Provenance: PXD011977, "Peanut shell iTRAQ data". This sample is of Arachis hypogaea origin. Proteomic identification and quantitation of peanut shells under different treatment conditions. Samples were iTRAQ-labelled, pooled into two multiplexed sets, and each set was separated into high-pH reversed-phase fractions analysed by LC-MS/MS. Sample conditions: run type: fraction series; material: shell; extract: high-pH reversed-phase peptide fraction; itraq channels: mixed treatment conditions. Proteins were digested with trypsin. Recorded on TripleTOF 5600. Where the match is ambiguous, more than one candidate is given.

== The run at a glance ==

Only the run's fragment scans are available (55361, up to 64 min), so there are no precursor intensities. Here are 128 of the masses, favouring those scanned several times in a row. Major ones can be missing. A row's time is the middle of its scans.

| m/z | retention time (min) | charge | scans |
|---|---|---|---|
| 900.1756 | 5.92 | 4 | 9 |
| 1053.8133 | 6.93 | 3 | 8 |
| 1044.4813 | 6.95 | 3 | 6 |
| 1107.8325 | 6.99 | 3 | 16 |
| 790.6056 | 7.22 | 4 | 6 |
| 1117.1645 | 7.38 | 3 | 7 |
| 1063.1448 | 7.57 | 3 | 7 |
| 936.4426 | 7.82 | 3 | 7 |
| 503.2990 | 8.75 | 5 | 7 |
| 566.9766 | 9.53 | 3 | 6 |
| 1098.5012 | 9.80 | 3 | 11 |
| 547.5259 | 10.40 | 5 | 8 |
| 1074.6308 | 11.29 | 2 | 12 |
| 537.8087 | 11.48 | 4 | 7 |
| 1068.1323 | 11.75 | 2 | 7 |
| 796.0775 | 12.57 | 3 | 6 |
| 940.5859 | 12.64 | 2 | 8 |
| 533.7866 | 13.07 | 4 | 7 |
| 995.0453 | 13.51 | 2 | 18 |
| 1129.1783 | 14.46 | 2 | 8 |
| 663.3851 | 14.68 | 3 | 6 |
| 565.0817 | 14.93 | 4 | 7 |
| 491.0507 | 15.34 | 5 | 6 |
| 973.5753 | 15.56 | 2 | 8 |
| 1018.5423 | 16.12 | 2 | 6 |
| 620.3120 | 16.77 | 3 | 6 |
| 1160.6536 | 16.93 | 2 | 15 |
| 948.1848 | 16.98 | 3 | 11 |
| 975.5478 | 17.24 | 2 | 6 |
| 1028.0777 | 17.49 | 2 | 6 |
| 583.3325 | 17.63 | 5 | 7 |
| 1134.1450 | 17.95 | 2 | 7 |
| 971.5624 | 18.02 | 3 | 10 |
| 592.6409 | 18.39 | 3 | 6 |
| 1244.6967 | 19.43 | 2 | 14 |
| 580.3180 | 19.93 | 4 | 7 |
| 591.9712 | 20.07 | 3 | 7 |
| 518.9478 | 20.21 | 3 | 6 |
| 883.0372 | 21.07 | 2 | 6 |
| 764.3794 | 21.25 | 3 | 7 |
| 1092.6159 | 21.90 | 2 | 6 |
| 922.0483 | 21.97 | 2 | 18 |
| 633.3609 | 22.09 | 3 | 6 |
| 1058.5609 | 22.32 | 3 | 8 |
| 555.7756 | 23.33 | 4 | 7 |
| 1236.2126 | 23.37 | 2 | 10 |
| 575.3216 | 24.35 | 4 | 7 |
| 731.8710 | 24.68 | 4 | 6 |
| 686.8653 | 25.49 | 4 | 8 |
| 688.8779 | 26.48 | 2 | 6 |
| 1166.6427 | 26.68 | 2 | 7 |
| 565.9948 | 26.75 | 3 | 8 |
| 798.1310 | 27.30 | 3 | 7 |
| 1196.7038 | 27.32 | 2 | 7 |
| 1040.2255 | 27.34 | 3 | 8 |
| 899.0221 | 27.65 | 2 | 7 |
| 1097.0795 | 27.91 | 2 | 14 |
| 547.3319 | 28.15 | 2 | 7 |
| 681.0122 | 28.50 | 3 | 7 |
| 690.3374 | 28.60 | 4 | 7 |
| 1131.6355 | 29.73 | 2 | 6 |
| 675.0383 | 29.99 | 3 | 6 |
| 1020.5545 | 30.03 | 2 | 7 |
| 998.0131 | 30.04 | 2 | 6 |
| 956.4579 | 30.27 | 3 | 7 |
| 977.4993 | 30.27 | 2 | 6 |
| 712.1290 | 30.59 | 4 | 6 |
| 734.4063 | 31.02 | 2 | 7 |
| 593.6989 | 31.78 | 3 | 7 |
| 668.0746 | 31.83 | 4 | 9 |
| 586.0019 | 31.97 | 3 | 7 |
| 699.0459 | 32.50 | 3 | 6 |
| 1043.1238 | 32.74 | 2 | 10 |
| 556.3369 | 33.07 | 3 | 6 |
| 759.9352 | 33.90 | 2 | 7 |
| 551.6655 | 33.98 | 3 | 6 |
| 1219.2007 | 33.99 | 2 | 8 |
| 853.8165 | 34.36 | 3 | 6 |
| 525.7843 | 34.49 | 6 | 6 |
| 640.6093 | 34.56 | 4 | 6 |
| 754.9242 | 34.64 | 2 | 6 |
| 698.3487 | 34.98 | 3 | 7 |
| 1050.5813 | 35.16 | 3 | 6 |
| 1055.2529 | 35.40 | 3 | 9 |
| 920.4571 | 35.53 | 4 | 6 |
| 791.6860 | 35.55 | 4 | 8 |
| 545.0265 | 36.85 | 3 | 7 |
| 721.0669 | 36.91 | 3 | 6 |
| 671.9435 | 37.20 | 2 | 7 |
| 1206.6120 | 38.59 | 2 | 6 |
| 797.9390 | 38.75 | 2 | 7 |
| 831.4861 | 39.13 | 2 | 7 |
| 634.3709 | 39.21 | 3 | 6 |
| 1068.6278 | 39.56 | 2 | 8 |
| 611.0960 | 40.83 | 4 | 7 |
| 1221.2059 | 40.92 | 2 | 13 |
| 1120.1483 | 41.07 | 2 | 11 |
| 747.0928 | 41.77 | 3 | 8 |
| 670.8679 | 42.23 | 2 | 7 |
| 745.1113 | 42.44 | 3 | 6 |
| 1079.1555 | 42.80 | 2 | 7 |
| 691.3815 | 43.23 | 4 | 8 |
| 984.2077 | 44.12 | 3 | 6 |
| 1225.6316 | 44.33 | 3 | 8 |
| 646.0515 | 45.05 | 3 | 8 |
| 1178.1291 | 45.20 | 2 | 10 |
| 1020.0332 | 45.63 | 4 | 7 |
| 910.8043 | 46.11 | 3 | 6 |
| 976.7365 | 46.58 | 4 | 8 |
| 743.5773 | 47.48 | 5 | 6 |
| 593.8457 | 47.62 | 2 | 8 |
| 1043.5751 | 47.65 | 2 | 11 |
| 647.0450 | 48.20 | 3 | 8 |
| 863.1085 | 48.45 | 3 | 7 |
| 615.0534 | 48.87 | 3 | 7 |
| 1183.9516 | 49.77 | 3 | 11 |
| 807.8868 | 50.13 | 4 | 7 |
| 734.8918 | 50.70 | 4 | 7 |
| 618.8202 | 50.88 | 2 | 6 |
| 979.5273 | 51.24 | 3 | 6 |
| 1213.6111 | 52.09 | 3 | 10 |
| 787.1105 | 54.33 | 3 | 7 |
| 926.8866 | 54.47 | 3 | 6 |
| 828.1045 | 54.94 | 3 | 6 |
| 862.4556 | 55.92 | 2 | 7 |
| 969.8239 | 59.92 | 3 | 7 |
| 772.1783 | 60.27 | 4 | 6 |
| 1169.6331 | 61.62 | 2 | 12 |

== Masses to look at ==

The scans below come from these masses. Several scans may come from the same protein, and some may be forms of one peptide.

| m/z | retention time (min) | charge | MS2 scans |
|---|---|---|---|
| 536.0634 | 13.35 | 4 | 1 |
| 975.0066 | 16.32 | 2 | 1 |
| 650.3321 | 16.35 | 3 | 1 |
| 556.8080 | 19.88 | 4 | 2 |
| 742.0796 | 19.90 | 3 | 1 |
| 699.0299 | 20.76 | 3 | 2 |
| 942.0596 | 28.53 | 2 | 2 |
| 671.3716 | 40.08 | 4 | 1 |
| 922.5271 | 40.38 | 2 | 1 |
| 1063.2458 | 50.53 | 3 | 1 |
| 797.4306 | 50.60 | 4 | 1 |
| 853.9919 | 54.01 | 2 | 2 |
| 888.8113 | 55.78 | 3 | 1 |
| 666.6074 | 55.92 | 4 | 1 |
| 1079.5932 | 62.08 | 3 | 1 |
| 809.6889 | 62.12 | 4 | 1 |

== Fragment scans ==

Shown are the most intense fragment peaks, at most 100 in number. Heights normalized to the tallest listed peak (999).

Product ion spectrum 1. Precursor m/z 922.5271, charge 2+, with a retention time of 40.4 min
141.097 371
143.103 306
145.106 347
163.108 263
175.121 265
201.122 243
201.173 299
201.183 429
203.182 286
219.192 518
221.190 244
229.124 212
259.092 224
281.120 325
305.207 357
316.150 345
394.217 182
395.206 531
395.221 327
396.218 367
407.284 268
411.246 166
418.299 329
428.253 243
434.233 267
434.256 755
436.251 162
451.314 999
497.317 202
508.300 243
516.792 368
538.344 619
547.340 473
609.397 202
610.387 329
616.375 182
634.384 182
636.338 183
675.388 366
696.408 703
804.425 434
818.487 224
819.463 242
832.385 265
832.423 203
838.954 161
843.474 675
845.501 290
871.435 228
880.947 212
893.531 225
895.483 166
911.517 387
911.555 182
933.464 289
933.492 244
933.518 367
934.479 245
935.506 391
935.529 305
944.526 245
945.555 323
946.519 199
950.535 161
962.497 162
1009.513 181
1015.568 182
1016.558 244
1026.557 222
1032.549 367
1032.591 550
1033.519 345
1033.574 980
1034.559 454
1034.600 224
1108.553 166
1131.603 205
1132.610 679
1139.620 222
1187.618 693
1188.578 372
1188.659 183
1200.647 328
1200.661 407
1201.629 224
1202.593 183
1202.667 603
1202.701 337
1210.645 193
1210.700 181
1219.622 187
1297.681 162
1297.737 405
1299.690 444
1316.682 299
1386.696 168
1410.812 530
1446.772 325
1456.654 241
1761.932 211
Fragment ions:
- y1, 175.121
- y4, 428.253
- b1, 434.256
- b2, 547.340
- b3, 634.384
- b5, 818.487
- y8-H2O, 893.531
- y8, 911.517
- b6, 933.518
- y9-NH3, 1009.513
- y9, 1026.557
- y10, 1139.620
- y11, 1210.700
- y12, 1297.737
- y13, 1410.812
Ranking:
- (+304.21)-ELSALDQLELGPVR | 99%
Protein: Mitochondrial adenine nucleotide transporter BTL3 (Ahy_A07g033519, A0A445C9G9)

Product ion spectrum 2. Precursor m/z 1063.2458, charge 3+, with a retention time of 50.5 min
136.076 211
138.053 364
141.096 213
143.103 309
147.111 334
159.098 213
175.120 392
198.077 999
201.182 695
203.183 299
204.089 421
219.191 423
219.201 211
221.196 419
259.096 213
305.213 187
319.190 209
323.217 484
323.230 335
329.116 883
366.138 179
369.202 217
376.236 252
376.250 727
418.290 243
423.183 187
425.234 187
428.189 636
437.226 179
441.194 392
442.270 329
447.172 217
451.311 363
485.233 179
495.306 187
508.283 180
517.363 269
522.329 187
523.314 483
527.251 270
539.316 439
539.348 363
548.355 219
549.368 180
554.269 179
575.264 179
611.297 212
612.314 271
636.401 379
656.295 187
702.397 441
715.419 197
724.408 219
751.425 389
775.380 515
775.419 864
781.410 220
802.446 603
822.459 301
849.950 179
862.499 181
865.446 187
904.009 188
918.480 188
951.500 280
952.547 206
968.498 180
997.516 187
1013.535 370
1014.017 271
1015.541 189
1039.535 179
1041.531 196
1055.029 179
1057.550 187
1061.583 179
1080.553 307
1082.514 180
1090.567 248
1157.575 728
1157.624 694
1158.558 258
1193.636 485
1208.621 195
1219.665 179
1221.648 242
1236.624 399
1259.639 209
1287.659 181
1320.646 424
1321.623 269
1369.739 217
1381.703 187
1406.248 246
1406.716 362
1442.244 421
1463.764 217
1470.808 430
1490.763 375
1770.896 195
Fragment ions:
- imm(Y), 136.076
- intact tag, 305.213
- b1, 376.250
- y1, 451.311
- b2, 523.314
- b3, 636.401
- y3, 715.419
- b4, 751.425
- y4, 802.446
- b5, 822.459
- b6, 951.500
- y6, 1013.535
- b7, 1080.553
- b20 2+, 1236.624
- b10, 1381.703
- y22 2+, 1406.248
Ranking:
- (+304.21)-AFIDAEEATELLEPLRAPNSYTK(+304.21) isolated at M+1 | 45%
- (+304.21)-AFIDAEEATELLEPLRAPN(+0.98)SYTK(+304.21) | 35%
Either deamidation, or the instrument picked a heavier isotope.
Protein: WPP domain-containing protein (Ahy_B02g059146, A0A445AG80), if the peptide is right

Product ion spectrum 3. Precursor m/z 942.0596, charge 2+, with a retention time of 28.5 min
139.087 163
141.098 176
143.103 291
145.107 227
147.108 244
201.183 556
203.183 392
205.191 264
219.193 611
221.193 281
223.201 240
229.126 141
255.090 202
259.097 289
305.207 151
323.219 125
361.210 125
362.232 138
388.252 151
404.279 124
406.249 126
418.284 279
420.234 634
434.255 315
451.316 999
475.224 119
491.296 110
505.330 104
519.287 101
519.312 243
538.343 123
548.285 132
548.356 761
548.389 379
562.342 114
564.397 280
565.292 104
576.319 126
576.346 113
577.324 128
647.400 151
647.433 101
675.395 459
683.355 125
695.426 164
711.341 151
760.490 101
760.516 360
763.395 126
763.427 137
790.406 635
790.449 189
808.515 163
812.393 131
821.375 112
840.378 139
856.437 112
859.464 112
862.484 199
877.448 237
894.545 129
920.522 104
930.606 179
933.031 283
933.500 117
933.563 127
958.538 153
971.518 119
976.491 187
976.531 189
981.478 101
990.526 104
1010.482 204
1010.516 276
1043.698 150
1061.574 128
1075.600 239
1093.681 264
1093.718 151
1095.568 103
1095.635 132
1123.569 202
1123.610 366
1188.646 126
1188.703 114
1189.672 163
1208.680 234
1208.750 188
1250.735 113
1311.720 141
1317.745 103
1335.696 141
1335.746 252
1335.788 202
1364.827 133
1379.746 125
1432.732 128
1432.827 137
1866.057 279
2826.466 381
Fragment ions:
- b1, 434.255
- y1, 451.316
- y2, 564.397
- a3, 683.355
- y4, 760.516
- parent-NH3 2+, 933.563
- b6, 1010.516
- y7, 1043.698
- b7, 1123.610
- b10, 1432.827
Ranking:
- (+304.21)-ENYELGLPVIK(+304.21) | 90%
Protein: caffeoyl-CoA O-methyltransferase (Ahy_A10g049222, A0A445B6V5)

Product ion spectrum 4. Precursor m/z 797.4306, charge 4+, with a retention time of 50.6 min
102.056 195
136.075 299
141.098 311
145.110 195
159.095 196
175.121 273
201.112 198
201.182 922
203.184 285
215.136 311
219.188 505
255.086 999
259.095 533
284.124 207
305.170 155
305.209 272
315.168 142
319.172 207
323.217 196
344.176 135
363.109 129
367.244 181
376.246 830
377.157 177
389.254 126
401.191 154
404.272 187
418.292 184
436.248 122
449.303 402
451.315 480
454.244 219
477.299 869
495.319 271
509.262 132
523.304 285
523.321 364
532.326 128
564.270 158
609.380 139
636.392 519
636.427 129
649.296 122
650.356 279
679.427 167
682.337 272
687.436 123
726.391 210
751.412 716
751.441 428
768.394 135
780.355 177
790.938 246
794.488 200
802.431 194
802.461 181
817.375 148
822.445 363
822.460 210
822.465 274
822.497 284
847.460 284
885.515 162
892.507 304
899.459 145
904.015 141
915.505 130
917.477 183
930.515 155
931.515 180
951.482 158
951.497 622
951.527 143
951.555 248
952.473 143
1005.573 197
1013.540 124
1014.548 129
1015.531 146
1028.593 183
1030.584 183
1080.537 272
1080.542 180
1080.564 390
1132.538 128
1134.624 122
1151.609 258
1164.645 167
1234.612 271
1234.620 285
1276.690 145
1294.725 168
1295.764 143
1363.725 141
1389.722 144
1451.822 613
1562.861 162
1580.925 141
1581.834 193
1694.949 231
Fragment ions:
- imm(Y), 136.075
- intact tag, 305.209
- internal PLR, 367.244
- b1, 376.246
- y1, 451.315
- a2, 495.319
- b2, 523.321
- b3, 636.392
- b4, 751.441
- y4, 802.461
- b5, 822.465
- y5-NH3, 899.459
- b6, 951.497
- y6, 1013.540
- y6 M+1, 1014.548
- b7, 1080.542
- b8, 1151.609
- b9-H2O, 1234.620
- y11-NH3, 1562.861
Ranking:
- (+304.21)-AFIDAEEATELLEPLRAPNSYTK(+304.21) | 98%
Protein: WPP domain-containing protein (Ahy_B02g059146, A0A445AG80)

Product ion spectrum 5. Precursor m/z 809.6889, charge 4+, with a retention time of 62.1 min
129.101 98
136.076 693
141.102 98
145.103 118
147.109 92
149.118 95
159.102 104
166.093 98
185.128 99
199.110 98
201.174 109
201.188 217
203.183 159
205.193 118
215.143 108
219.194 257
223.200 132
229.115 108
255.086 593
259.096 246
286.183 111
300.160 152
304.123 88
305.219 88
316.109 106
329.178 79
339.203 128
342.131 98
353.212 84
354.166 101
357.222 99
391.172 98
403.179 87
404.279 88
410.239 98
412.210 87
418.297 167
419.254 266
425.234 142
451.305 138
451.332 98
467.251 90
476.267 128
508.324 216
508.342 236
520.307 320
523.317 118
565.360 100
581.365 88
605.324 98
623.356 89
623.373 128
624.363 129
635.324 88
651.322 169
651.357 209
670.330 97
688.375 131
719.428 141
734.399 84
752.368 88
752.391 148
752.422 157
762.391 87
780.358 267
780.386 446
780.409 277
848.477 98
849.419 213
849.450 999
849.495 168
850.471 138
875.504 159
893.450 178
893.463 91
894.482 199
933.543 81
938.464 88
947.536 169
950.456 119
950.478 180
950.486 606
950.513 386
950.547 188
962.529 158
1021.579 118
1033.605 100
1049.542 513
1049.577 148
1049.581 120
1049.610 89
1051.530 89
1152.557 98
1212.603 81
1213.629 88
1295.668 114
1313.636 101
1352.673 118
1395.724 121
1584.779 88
Fragment ions:
- imm(Y), 136.076
- internal PED, 342.131
- b1, 419.254
- y5 2+, 425.234
- y2, 508.342
- b2, 520.307
- a3, 623.356
- y3, 623.373
- y10-NH3 2+, 651.357
- y4-H2O, 734.399
- a4, 752.391
- y4, 752.422
- b4-H2O, 762.391
- b4, 780.386
- y5, 849.450
- b5, 893.463
- y15 2+, 933.543
- b6, 950.486
- y6, 962.529
- b7, 1049.577
- b8, 1212.603
- b9-H2O, 1295.668
- b10-H2O, 1352.673
Ranking:
- (+304.21)-NTMEIGVYTGYSLLATALALPEDGK(+304.21) | 99%
Protein: caffeoyl-CoA O-methyltransferase (Ahy_A10g049222, A0A445B6V5)

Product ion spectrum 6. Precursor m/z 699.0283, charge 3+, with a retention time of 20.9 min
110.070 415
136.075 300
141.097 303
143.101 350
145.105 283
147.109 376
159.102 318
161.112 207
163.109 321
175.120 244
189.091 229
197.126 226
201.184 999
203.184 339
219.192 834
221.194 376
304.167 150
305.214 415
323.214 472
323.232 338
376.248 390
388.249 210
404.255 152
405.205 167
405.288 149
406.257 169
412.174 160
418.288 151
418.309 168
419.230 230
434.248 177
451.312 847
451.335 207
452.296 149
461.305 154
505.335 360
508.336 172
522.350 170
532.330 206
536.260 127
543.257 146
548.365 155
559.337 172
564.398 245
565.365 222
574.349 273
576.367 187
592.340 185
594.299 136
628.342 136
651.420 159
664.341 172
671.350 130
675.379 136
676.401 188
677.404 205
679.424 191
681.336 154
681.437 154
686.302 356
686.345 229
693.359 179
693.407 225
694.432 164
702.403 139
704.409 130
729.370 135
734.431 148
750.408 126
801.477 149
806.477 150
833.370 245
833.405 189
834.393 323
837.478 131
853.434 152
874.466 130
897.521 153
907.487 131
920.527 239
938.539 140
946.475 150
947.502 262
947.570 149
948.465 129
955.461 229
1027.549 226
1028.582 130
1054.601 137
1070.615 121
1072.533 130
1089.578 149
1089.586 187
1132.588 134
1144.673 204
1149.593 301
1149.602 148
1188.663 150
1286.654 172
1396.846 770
Fragment ions:
- imm(H), 110.070
- y1, 175.120
- y2, 304.167
- intact tag, 305.214
- y3, 405.205
- b1, 406.257
- b2, 505.335
- b3-H2O, 574.349
- parent-NH3 3+, 693.359
- b4, 693.407
- b5, 806.477
- y7, 833.405
- b6, 920.527
- y8, 946.475
- b8-NH3, 1132.588
- b8, 1149.602
Ranking:
- (+304.21)-TVSTINNDIFGSHTER | 90%
Protein: RecA family profile 1 domain-containing protein (Ahy_A07g036197, A0A445CFG8)

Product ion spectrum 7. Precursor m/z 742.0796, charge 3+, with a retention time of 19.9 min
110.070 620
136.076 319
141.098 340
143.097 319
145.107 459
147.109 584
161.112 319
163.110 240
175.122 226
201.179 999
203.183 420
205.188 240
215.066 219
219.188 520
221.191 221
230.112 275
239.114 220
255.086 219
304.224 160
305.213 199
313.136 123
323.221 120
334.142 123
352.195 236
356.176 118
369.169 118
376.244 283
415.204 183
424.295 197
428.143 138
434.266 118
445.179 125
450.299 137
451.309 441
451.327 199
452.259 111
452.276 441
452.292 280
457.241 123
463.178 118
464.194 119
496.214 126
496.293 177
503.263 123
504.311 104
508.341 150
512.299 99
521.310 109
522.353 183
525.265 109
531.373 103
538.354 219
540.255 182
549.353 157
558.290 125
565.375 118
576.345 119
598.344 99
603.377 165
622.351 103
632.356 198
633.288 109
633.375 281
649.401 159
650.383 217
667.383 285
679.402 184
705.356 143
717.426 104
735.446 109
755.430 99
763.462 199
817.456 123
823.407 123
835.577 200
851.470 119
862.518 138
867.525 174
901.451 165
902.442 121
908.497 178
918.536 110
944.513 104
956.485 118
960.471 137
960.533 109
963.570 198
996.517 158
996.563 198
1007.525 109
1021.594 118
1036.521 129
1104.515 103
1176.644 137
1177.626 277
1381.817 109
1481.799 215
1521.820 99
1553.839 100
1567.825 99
Fragment ions:
- imm(H), 110.070
- intact tag, 305.213
- y5 2+, 434.266
- y1, 451.327
- b1, 452.276
- y2, 538.354
- b3, 650.383
- y3, 667.383
- b4, 763.462
- b5, 862.518
- y5, 867.525
- b6, 963.570
- y6, 996.563
Ranking:
- (+304.21)-FPTLVTHQESLESK(+304.21) | 99%
Protein: 60S ribosomal protein L10a (Ahy_A02g007146, A0A445EBM0)

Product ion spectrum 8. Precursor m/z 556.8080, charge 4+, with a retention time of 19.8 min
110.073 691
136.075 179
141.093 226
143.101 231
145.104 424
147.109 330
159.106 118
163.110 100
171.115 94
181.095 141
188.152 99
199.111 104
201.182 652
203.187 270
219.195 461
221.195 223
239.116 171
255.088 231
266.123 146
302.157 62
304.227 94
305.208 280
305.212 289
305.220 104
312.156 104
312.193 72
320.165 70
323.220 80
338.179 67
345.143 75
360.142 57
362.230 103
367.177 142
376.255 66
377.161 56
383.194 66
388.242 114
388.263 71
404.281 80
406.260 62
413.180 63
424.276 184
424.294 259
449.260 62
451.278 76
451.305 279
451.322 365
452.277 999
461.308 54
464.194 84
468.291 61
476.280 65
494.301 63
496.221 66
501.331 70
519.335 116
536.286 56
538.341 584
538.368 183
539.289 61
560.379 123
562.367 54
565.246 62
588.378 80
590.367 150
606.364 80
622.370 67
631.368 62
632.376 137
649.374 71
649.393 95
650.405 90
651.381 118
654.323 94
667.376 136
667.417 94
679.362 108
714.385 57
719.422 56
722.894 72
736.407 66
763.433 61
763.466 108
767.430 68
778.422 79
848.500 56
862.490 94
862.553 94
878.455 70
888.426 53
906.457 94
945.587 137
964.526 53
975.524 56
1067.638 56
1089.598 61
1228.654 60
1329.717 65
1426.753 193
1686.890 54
The same neutral mass as scan 7, at another charge and at about the same time. The peaks in common include that scan's b1, b4, y1, y2 and y3.
Fragment ions:
- imm(H), 110.073
- intact tag, 305.212
- internal VTH, 338.179
- a1, 424.294
- y1, 451.322
- b1, 452.277
- y2, 538.341
- b3-H2O, 632.376
- y3-H2O, 649.374
- y3, 667.376
- b9 2+, 679.362
- b10-NH3 2+, 714.385
- b10 2+, 722.894
- y4-NH3, 763.433
- b4, 763.466
- b13-H2O 2+, 878.455
- b6-H2O, 945.587
- b10-H2O, 1426.753
- b12, 1686.890
Ranking:
- (+304.21)-FPTLVTHQESLESK(+304.21) | 90%
Protein: 60S ribosomal protein L10a (Ahy_A02g007146, A0A445EBM0)

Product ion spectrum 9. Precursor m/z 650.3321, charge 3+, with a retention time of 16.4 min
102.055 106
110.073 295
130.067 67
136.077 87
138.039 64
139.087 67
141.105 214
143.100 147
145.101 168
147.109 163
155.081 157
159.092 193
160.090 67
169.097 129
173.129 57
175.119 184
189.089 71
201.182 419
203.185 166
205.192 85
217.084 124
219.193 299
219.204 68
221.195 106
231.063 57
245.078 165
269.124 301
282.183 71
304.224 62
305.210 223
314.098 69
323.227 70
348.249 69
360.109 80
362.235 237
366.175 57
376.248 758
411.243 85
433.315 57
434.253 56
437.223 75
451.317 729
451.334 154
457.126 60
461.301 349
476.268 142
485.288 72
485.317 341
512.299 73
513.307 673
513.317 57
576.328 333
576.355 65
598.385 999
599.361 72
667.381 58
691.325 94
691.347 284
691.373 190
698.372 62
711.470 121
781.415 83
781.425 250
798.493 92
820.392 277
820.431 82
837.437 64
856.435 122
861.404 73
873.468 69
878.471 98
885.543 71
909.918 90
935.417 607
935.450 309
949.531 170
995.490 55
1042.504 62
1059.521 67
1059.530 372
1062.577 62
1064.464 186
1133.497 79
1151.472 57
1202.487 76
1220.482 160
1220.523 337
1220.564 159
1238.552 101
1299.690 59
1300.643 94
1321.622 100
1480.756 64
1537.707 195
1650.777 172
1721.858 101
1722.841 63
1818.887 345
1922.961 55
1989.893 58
Fragment ions:
- imm(E), 102.055
- intact tag, 305.210
- b1, 362.235
- a2, 433.315
- y1, 451.317
- b2, 461.301
- b3, 576.328
- y2, 598.385
- b4, 691.347
- y3, 711.470
- y4, 798.493
- b5, 820.392
- y5, 885.543
- b6, 935.417
- b7, 1064.464
- b8-H2O, 1133.497
- b9-H2O, 1220.523
- b9, 1238.552
Ranking:
- (+304.21)-GVDDEDESSIFK(+304.21) | 99%
Protein: V-type proton ATPase subunit S1/VOA1 transmembrane domain-containing protein (Ahy_B03g067646, A0A445A7D3)

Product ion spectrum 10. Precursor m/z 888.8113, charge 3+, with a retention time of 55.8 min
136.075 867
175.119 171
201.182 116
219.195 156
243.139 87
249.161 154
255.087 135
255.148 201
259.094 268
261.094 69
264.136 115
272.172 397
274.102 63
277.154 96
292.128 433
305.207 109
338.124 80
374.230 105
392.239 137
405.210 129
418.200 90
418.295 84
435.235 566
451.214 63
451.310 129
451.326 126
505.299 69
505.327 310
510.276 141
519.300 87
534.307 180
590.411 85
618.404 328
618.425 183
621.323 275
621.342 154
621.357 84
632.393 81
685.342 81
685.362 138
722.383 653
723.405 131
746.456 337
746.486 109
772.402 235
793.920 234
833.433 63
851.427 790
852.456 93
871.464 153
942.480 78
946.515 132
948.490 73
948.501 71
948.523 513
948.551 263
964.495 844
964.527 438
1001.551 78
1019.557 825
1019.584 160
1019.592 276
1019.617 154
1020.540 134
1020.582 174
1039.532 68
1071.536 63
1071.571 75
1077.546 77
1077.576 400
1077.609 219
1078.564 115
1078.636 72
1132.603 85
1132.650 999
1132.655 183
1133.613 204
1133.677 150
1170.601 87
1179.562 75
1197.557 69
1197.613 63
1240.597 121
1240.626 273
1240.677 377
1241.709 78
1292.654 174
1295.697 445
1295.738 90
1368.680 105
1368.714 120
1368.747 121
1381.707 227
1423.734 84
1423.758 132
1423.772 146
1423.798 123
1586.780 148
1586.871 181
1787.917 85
Fragment ions:
- imm(Y), 136.075
- y1, 175.119
- internal LY-CO, 249.161
- y2-NH3, 255.148
- internal YQ-CO, 264.136
- y2, 272.172
- internal SDA, 274.102
- internal LY, 277.154
- internal YQ, 292.128
- b1, 392.239
- internal LYQ, 405.210
- y3, 435.235
- b2, 505.327
- y4, 534.307
- a3, 590.411
- b3, 618.404
- y5, 621.342
- y6, 722.383
- b4, 746.486
- y7, 851.427
- y8-H2O, 946.515
- b6, 948.523
- y8, 964.495
- b7-H2O, 1001.551
- b7, 1019.557
- y18-NH3 2+, 1071.536
- y9, 1077.609
- b8, 1132.650
- y10, 1240.677
- b9, 1295.697
- y11, 1368.714
- b10, 1423.772
Ranking:
- (+304.21)-SLLQSDALYQYILETSVYPR isolated at M+1 | 99%
Protein: caffeoyl-CoA O-methyltransferase (Ahy_A10g049222, A0A445B6V5)

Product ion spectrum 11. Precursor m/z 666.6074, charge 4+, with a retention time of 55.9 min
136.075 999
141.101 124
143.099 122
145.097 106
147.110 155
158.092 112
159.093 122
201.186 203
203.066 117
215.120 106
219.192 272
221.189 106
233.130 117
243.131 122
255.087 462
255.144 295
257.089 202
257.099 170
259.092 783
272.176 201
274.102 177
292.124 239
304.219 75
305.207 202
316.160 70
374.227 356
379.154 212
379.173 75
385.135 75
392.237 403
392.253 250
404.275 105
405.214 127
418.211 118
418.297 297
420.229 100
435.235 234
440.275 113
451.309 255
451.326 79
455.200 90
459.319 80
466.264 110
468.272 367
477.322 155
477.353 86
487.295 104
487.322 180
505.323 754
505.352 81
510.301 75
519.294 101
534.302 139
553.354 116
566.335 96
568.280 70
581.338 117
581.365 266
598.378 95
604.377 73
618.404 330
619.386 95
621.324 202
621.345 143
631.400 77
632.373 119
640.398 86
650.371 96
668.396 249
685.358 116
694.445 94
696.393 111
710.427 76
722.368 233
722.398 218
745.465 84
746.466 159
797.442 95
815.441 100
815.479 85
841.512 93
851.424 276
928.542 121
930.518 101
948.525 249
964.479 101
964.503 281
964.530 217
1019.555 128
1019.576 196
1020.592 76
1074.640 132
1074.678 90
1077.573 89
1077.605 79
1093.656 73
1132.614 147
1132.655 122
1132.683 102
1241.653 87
Fragment ions:
- imm(Y), 136.075
- y1-NH3, 158.092
- y2-NH3, 255.144
- y2, 272.176
- internal SDA, 274.102
- internal LYQ, 405.214
- y3-NH3, 418.211
- y3, 435.235
- b2-H2O, 487.322
- b2, 505.323
- y4, 534.302
- b3, 618.404
- y5, 621.345
- b4, 746.466
- b5-H2O, 815.479
- y7, 851.424
- b6-H2O, 930.518
- b6, 948.525
- y8, 964.503
- b7, 1019.576
- y9, 1077.605
- b8, 1132.655
Ranking:
- (+304.21)-SLLQSDALYQYILETSVYPR | 99%
Protein: caffeoyl-CoA O-methyltransferase (Ahy_A10g049222, A0A445B6V5)

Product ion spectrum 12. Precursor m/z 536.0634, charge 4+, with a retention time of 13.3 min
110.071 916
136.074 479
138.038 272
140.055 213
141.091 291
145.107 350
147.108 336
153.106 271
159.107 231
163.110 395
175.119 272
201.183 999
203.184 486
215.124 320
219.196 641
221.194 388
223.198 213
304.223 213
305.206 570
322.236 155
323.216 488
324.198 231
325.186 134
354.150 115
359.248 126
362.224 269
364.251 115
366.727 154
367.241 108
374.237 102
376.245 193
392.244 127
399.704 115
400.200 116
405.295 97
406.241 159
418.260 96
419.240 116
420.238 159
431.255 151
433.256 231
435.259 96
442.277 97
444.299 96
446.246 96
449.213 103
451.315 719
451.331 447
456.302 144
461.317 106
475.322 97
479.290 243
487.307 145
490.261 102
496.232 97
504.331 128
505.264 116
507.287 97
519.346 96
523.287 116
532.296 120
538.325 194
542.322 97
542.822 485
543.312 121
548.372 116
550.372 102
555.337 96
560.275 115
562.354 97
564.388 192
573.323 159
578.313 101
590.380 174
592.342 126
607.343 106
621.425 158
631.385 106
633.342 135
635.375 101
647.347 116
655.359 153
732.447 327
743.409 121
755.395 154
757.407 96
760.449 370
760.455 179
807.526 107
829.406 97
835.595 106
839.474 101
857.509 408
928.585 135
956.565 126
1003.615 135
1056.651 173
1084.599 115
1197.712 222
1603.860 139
Fragment ions:
- imm(H), 110.071
- b3 2+, 324.198
- y1, 451.315
- b1, 461.317
- b7 2+, 542.822
- a2, 562.354
- y2, 564.388
- b2-NH3, 573.323
- y3, 621.425
- b4, 760.455
- b5, 857.509
- a6, 928.585
- b6, 956.565
- b8, 1197.712
Ranking:
- (+304.21)-REGIPVQLAHDGLK(+304.21) | 80%
Protein: Metallo-beta-lactamase domain-containing protein (Ahy_A10g051296, A0A445BCC8), if the peptide is right

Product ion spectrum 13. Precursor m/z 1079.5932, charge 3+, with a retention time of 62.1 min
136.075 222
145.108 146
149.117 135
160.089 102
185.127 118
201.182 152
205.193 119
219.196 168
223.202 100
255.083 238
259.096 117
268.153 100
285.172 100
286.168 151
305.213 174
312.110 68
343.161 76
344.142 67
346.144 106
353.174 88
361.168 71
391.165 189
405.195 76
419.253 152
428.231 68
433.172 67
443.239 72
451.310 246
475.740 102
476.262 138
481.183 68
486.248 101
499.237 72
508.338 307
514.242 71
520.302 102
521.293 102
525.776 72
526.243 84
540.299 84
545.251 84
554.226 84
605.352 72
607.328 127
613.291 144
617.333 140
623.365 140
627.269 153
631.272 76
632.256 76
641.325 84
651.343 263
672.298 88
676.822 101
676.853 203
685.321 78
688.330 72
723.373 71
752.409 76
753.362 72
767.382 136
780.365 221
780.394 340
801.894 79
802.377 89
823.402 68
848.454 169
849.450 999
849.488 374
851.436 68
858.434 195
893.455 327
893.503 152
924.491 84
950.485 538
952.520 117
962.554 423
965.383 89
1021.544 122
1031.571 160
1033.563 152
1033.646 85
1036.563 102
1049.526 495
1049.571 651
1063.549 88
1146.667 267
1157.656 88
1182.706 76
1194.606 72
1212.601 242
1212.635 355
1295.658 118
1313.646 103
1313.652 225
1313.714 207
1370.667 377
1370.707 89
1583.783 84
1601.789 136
Fragment ions:
- imm(Y), 136.075
- intact tag, 305.213
- b1, 419.253
- y1, 451.310
- y2, 508.338
- b2, 520.302
- y3-H2O, 605.352
- y3, 623.365
- b3, 651.343
- y4, 752.409
- b4, 780.394
- y5, 849.450
- b5, 893.455
- b6, 950.485
- y6, 962.554
- y7, 1033.563
- b7, 1049.571
- y8, 1146.667
- b8-H2O, 1194.606
- b8, 1212.635
- b9-H2O, 1295.658
- b9, 1313.652
- b10, 1370.707
Ranking:
- (+304.21)-NTMEIGVYTGYSLLATALALPEDGK(+304.21) isolated at M+1 | 99%
Protein: caffeoyl-CoA O-methyltransferase (Ahy_A10g049222, A0A445B6V5)

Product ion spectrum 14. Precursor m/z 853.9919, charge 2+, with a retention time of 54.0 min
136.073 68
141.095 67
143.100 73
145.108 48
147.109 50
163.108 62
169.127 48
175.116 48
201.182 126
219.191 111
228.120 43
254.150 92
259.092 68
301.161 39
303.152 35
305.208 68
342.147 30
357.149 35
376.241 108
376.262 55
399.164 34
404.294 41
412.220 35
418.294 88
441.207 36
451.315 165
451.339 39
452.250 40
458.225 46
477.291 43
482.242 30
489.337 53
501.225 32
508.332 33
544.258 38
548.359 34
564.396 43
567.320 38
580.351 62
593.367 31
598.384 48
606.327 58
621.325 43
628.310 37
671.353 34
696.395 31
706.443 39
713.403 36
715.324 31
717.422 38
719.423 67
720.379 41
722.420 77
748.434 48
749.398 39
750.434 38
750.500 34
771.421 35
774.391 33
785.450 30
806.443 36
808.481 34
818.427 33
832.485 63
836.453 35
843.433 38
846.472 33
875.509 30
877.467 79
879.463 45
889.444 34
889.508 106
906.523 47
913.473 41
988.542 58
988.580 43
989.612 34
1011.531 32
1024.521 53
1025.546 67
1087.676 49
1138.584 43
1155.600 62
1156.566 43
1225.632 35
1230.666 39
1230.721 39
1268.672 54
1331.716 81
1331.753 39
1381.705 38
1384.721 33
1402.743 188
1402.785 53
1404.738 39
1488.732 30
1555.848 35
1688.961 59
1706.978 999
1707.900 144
Fragment ions:
- y1, 175.116
- b1, 376.241
- b2, 477.291
- b3, 606.327
- b4, 719.423
- y8, 832.485
- b6, 875.509
- y9, 889.508
- y10, 988.542
- b7, 988.580
- b8, 1087.676
- y12, 1230.666
- y13, 1331.753
- parent, 1706.978
Ranking:
- (+304.21)-ATELVGIVAMSVGR | 90%
Protein: Importin N-terminal domain-containing protein (Ahy_B10g101403, A0A444WZK5)

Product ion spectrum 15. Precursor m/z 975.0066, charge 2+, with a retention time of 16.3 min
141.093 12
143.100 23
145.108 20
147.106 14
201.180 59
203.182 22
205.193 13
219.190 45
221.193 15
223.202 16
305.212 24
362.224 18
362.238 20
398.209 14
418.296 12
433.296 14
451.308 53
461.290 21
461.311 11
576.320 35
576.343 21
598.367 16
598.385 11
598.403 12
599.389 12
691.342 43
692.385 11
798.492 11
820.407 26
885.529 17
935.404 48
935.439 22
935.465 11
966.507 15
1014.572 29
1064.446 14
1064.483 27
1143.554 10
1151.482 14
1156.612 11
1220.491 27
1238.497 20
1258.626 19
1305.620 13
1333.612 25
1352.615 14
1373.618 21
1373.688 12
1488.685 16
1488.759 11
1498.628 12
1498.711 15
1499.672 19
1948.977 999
Same neutral mass as scan 9, at another charge and at about the same time. The peaks in common include scan 9's b1, b2, b3, b5, b7, y2, y4 and y5.
Fragment ions:
- intact tag, 305.212
- b1, 362.238
- b2, 461.311
- b3, 576.320
- y2, 598.385
- y4, 798.492
- b5, 820.407
- y5, 885.529
- b6, 935.439
- parent-NH3 2+, 966.507
- y6, 1014.572
- b7, 1064.483
- b8, 1151.482
- y8, 1258.626
- b10-H2O, 1333.612
- y9, 1373.688
- y10, 1488.685
- b11, 1498.711
- parent, 1948.977
Ranking:
- (+304.21)-GVDDEDESSIFK(+304.21) | 99%
Protein: V-type proton ATPase subunit S1/VOA1 transmembrane domain-containing protein (Ahy_B03g067646, A0A445A7D3)

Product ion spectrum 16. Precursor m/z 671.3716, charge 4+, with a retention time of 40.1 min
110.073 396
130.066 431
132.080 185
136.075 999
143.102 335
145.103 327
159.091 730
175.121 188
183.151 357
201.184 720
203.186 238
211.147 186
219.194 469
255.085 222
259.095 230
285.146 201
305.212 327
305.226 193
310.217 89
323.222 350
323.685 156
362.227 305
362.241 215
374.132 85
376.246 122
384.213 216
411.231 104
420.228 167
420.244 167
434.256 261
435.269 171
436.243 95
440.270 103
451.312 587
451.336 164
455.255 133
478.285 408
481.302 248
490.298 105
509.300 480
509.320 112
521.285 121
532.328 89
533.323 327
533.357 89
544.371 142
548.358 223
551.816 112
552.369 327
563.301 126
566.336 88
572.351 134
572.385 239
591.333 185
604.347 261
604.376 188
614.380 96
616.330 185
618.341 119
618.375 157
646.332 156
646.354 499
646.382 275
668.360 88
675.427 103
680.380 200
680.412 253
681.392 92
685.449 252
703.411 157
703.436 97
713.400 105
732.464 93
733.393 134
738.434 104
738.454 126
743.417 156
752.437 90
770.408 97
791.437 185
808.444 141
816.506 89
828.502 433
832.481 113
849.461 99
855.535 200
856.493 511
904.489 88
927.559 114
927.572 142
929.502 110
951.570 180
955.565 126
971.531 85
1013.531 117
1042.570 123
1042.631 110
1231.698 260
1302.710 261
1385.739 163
Fragment ions:
- imm(H), 110.073
- imm(W), 159.091
- intact tag, 305.212
- b3 2+, 323.685
- b1, 362.241
- y1, 451.312
- b6 2+, 478.285
- a2, 481.302
- b2, 509.300
- b7 2+, 551.816
- y2, 552.369
- b8 2+, 616.330
- a3, 618.375
- b3, 646.354
- y3, 738.454
- b4, 743.417
- a5, 828.502
- b5, 856.493
- a6, 927.572
- y6, 951.570
- b6, 955.565
- b8, 1231.698
- b9, 1302.710
- b10-H2O, 1385.739
Ranking:
- (+304.21)-GFHPIVFEATNTIGGVWTK(+304.21) | 99%
Protein: Flavin-containing monooxygenase (Ahy_A06g030746, A0A445CXF2)

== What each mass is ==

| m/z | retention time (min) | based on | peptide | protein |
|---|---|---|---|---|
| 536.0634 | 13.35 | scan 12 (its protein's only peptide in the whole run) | (+304.21)-REGIPVQLAHDGLK(+304.21) (uncertain) | Metallo-beta-lactamase domain-containing protein (A0A445BCC8), if the peptide is right (rests on one peptide) |
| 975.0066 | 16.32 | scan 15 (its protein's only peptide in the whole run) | (+304.21)-GVDDEDESSIFK(+304.21) | V-type proton ATPase subunit S1/VOA1 transmembrane domain-containing protein (A0A445A7D3) (rests on one peptide) |
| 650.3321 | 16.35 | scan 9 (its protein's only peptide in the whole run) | (+304.21)-GVDDEDESSIFK(+304.21) | V-type proton ATPase subunit S1/VOA1 transmembrane domain-containing protein (A0A445A7D3) (rests on one peptide) |
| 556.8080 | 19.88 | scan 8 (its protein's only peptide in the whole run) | (+304.21)-FPTLVTHQESLESK(+304.21) | 60S ribosomal protein L10a (A0A445EBM0) (rests on one peptide) |
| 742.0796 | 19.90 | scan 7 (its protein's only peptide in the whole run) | (+304.21)-FPTLVTHQESLESK(+304.21) | 60S ribosomal protein L10a (A0A445EBM0) (rests on one peptide) |
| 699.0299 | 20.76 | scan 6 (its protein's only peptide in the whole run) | (+304.21)-TVSTINNDIFGSHTER | RecA family profile 1 domain-containing protein (A0A445CFG8) (rests on one peptide) |
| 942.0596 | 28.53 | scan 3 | (+304.21)-ENYELGLPVIK(+304.21) | caffeoyl-CoA O-methyltransferase (A0A445B6V5) |
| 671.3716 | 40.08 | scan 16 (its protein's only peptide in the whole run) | (+304.21)-GFHPIVFEATNTIGGVWTK(+304.21) | Flavin-containing monooxygenase (A0A445CXF2) (rests on one peptide) |
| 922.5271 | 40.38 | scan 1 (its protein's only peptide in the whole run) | (+304.21)-ELSALDQLELGPVR | Mitochondrial adenine nucleotide transporter BTL3 (A0A445C9G9) (rests on one peptide) |
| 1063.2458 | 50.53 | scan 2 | (+304.21)-AFIDAEEATELLEPLRAPNSYTK(+304.21) isolated at M+1 (only a guess) | WPP domain-containing protein (A0A445AG80), if the peptide is right |
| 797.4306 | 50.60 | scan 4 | (+304.21)-AFIDAEEATELLEPLRAPNSYTK(+304.21) | WPP domain-containing protein (A0A445AG80) |
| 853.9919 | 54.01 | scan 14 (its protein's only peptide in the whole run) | (+304.21)-ATELVGIVAMSVGR | Importin N-terminal domain-containing protein (A0A444WZK5) (rests on one peptide) |
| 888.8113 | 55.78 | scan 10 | (+304.21)-SLLQSDALYQYILETSVYPR isolated at M+1 | caffeoyl-CoA O-methyltransferase (A0A445B6V5) |
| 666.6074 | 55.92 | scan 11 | (+304.21)-SLLQSDALYQYILETSVYPR | caffeoyl-CoA O-methyltransferase (A0A445B6V5) |
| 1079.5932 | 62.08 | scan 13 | (+304.21)-NTMEIGVYTGYSLLATALALPEDGK(+304.21) isolated at M+1 | caffeoyl-CoA O-methyltransferase (A0A445B6V5) |
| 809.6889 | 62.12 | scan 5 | (+304.21)-NTMEIGVYTGYSLLATALALPEDGK(+304.21) | caffeoyl-CoA O-methyltransferase (A0A445B6V5) |

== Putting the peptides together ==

- Scans 3, 5, 10, 11 and 13: 3 peptides of caffeoyl-CoA O-methyltransferase (Ahy_A10g049222, A0A445B6V5). These scans cover residues 23-42, 83-107 and 116-126 of its 248 residues.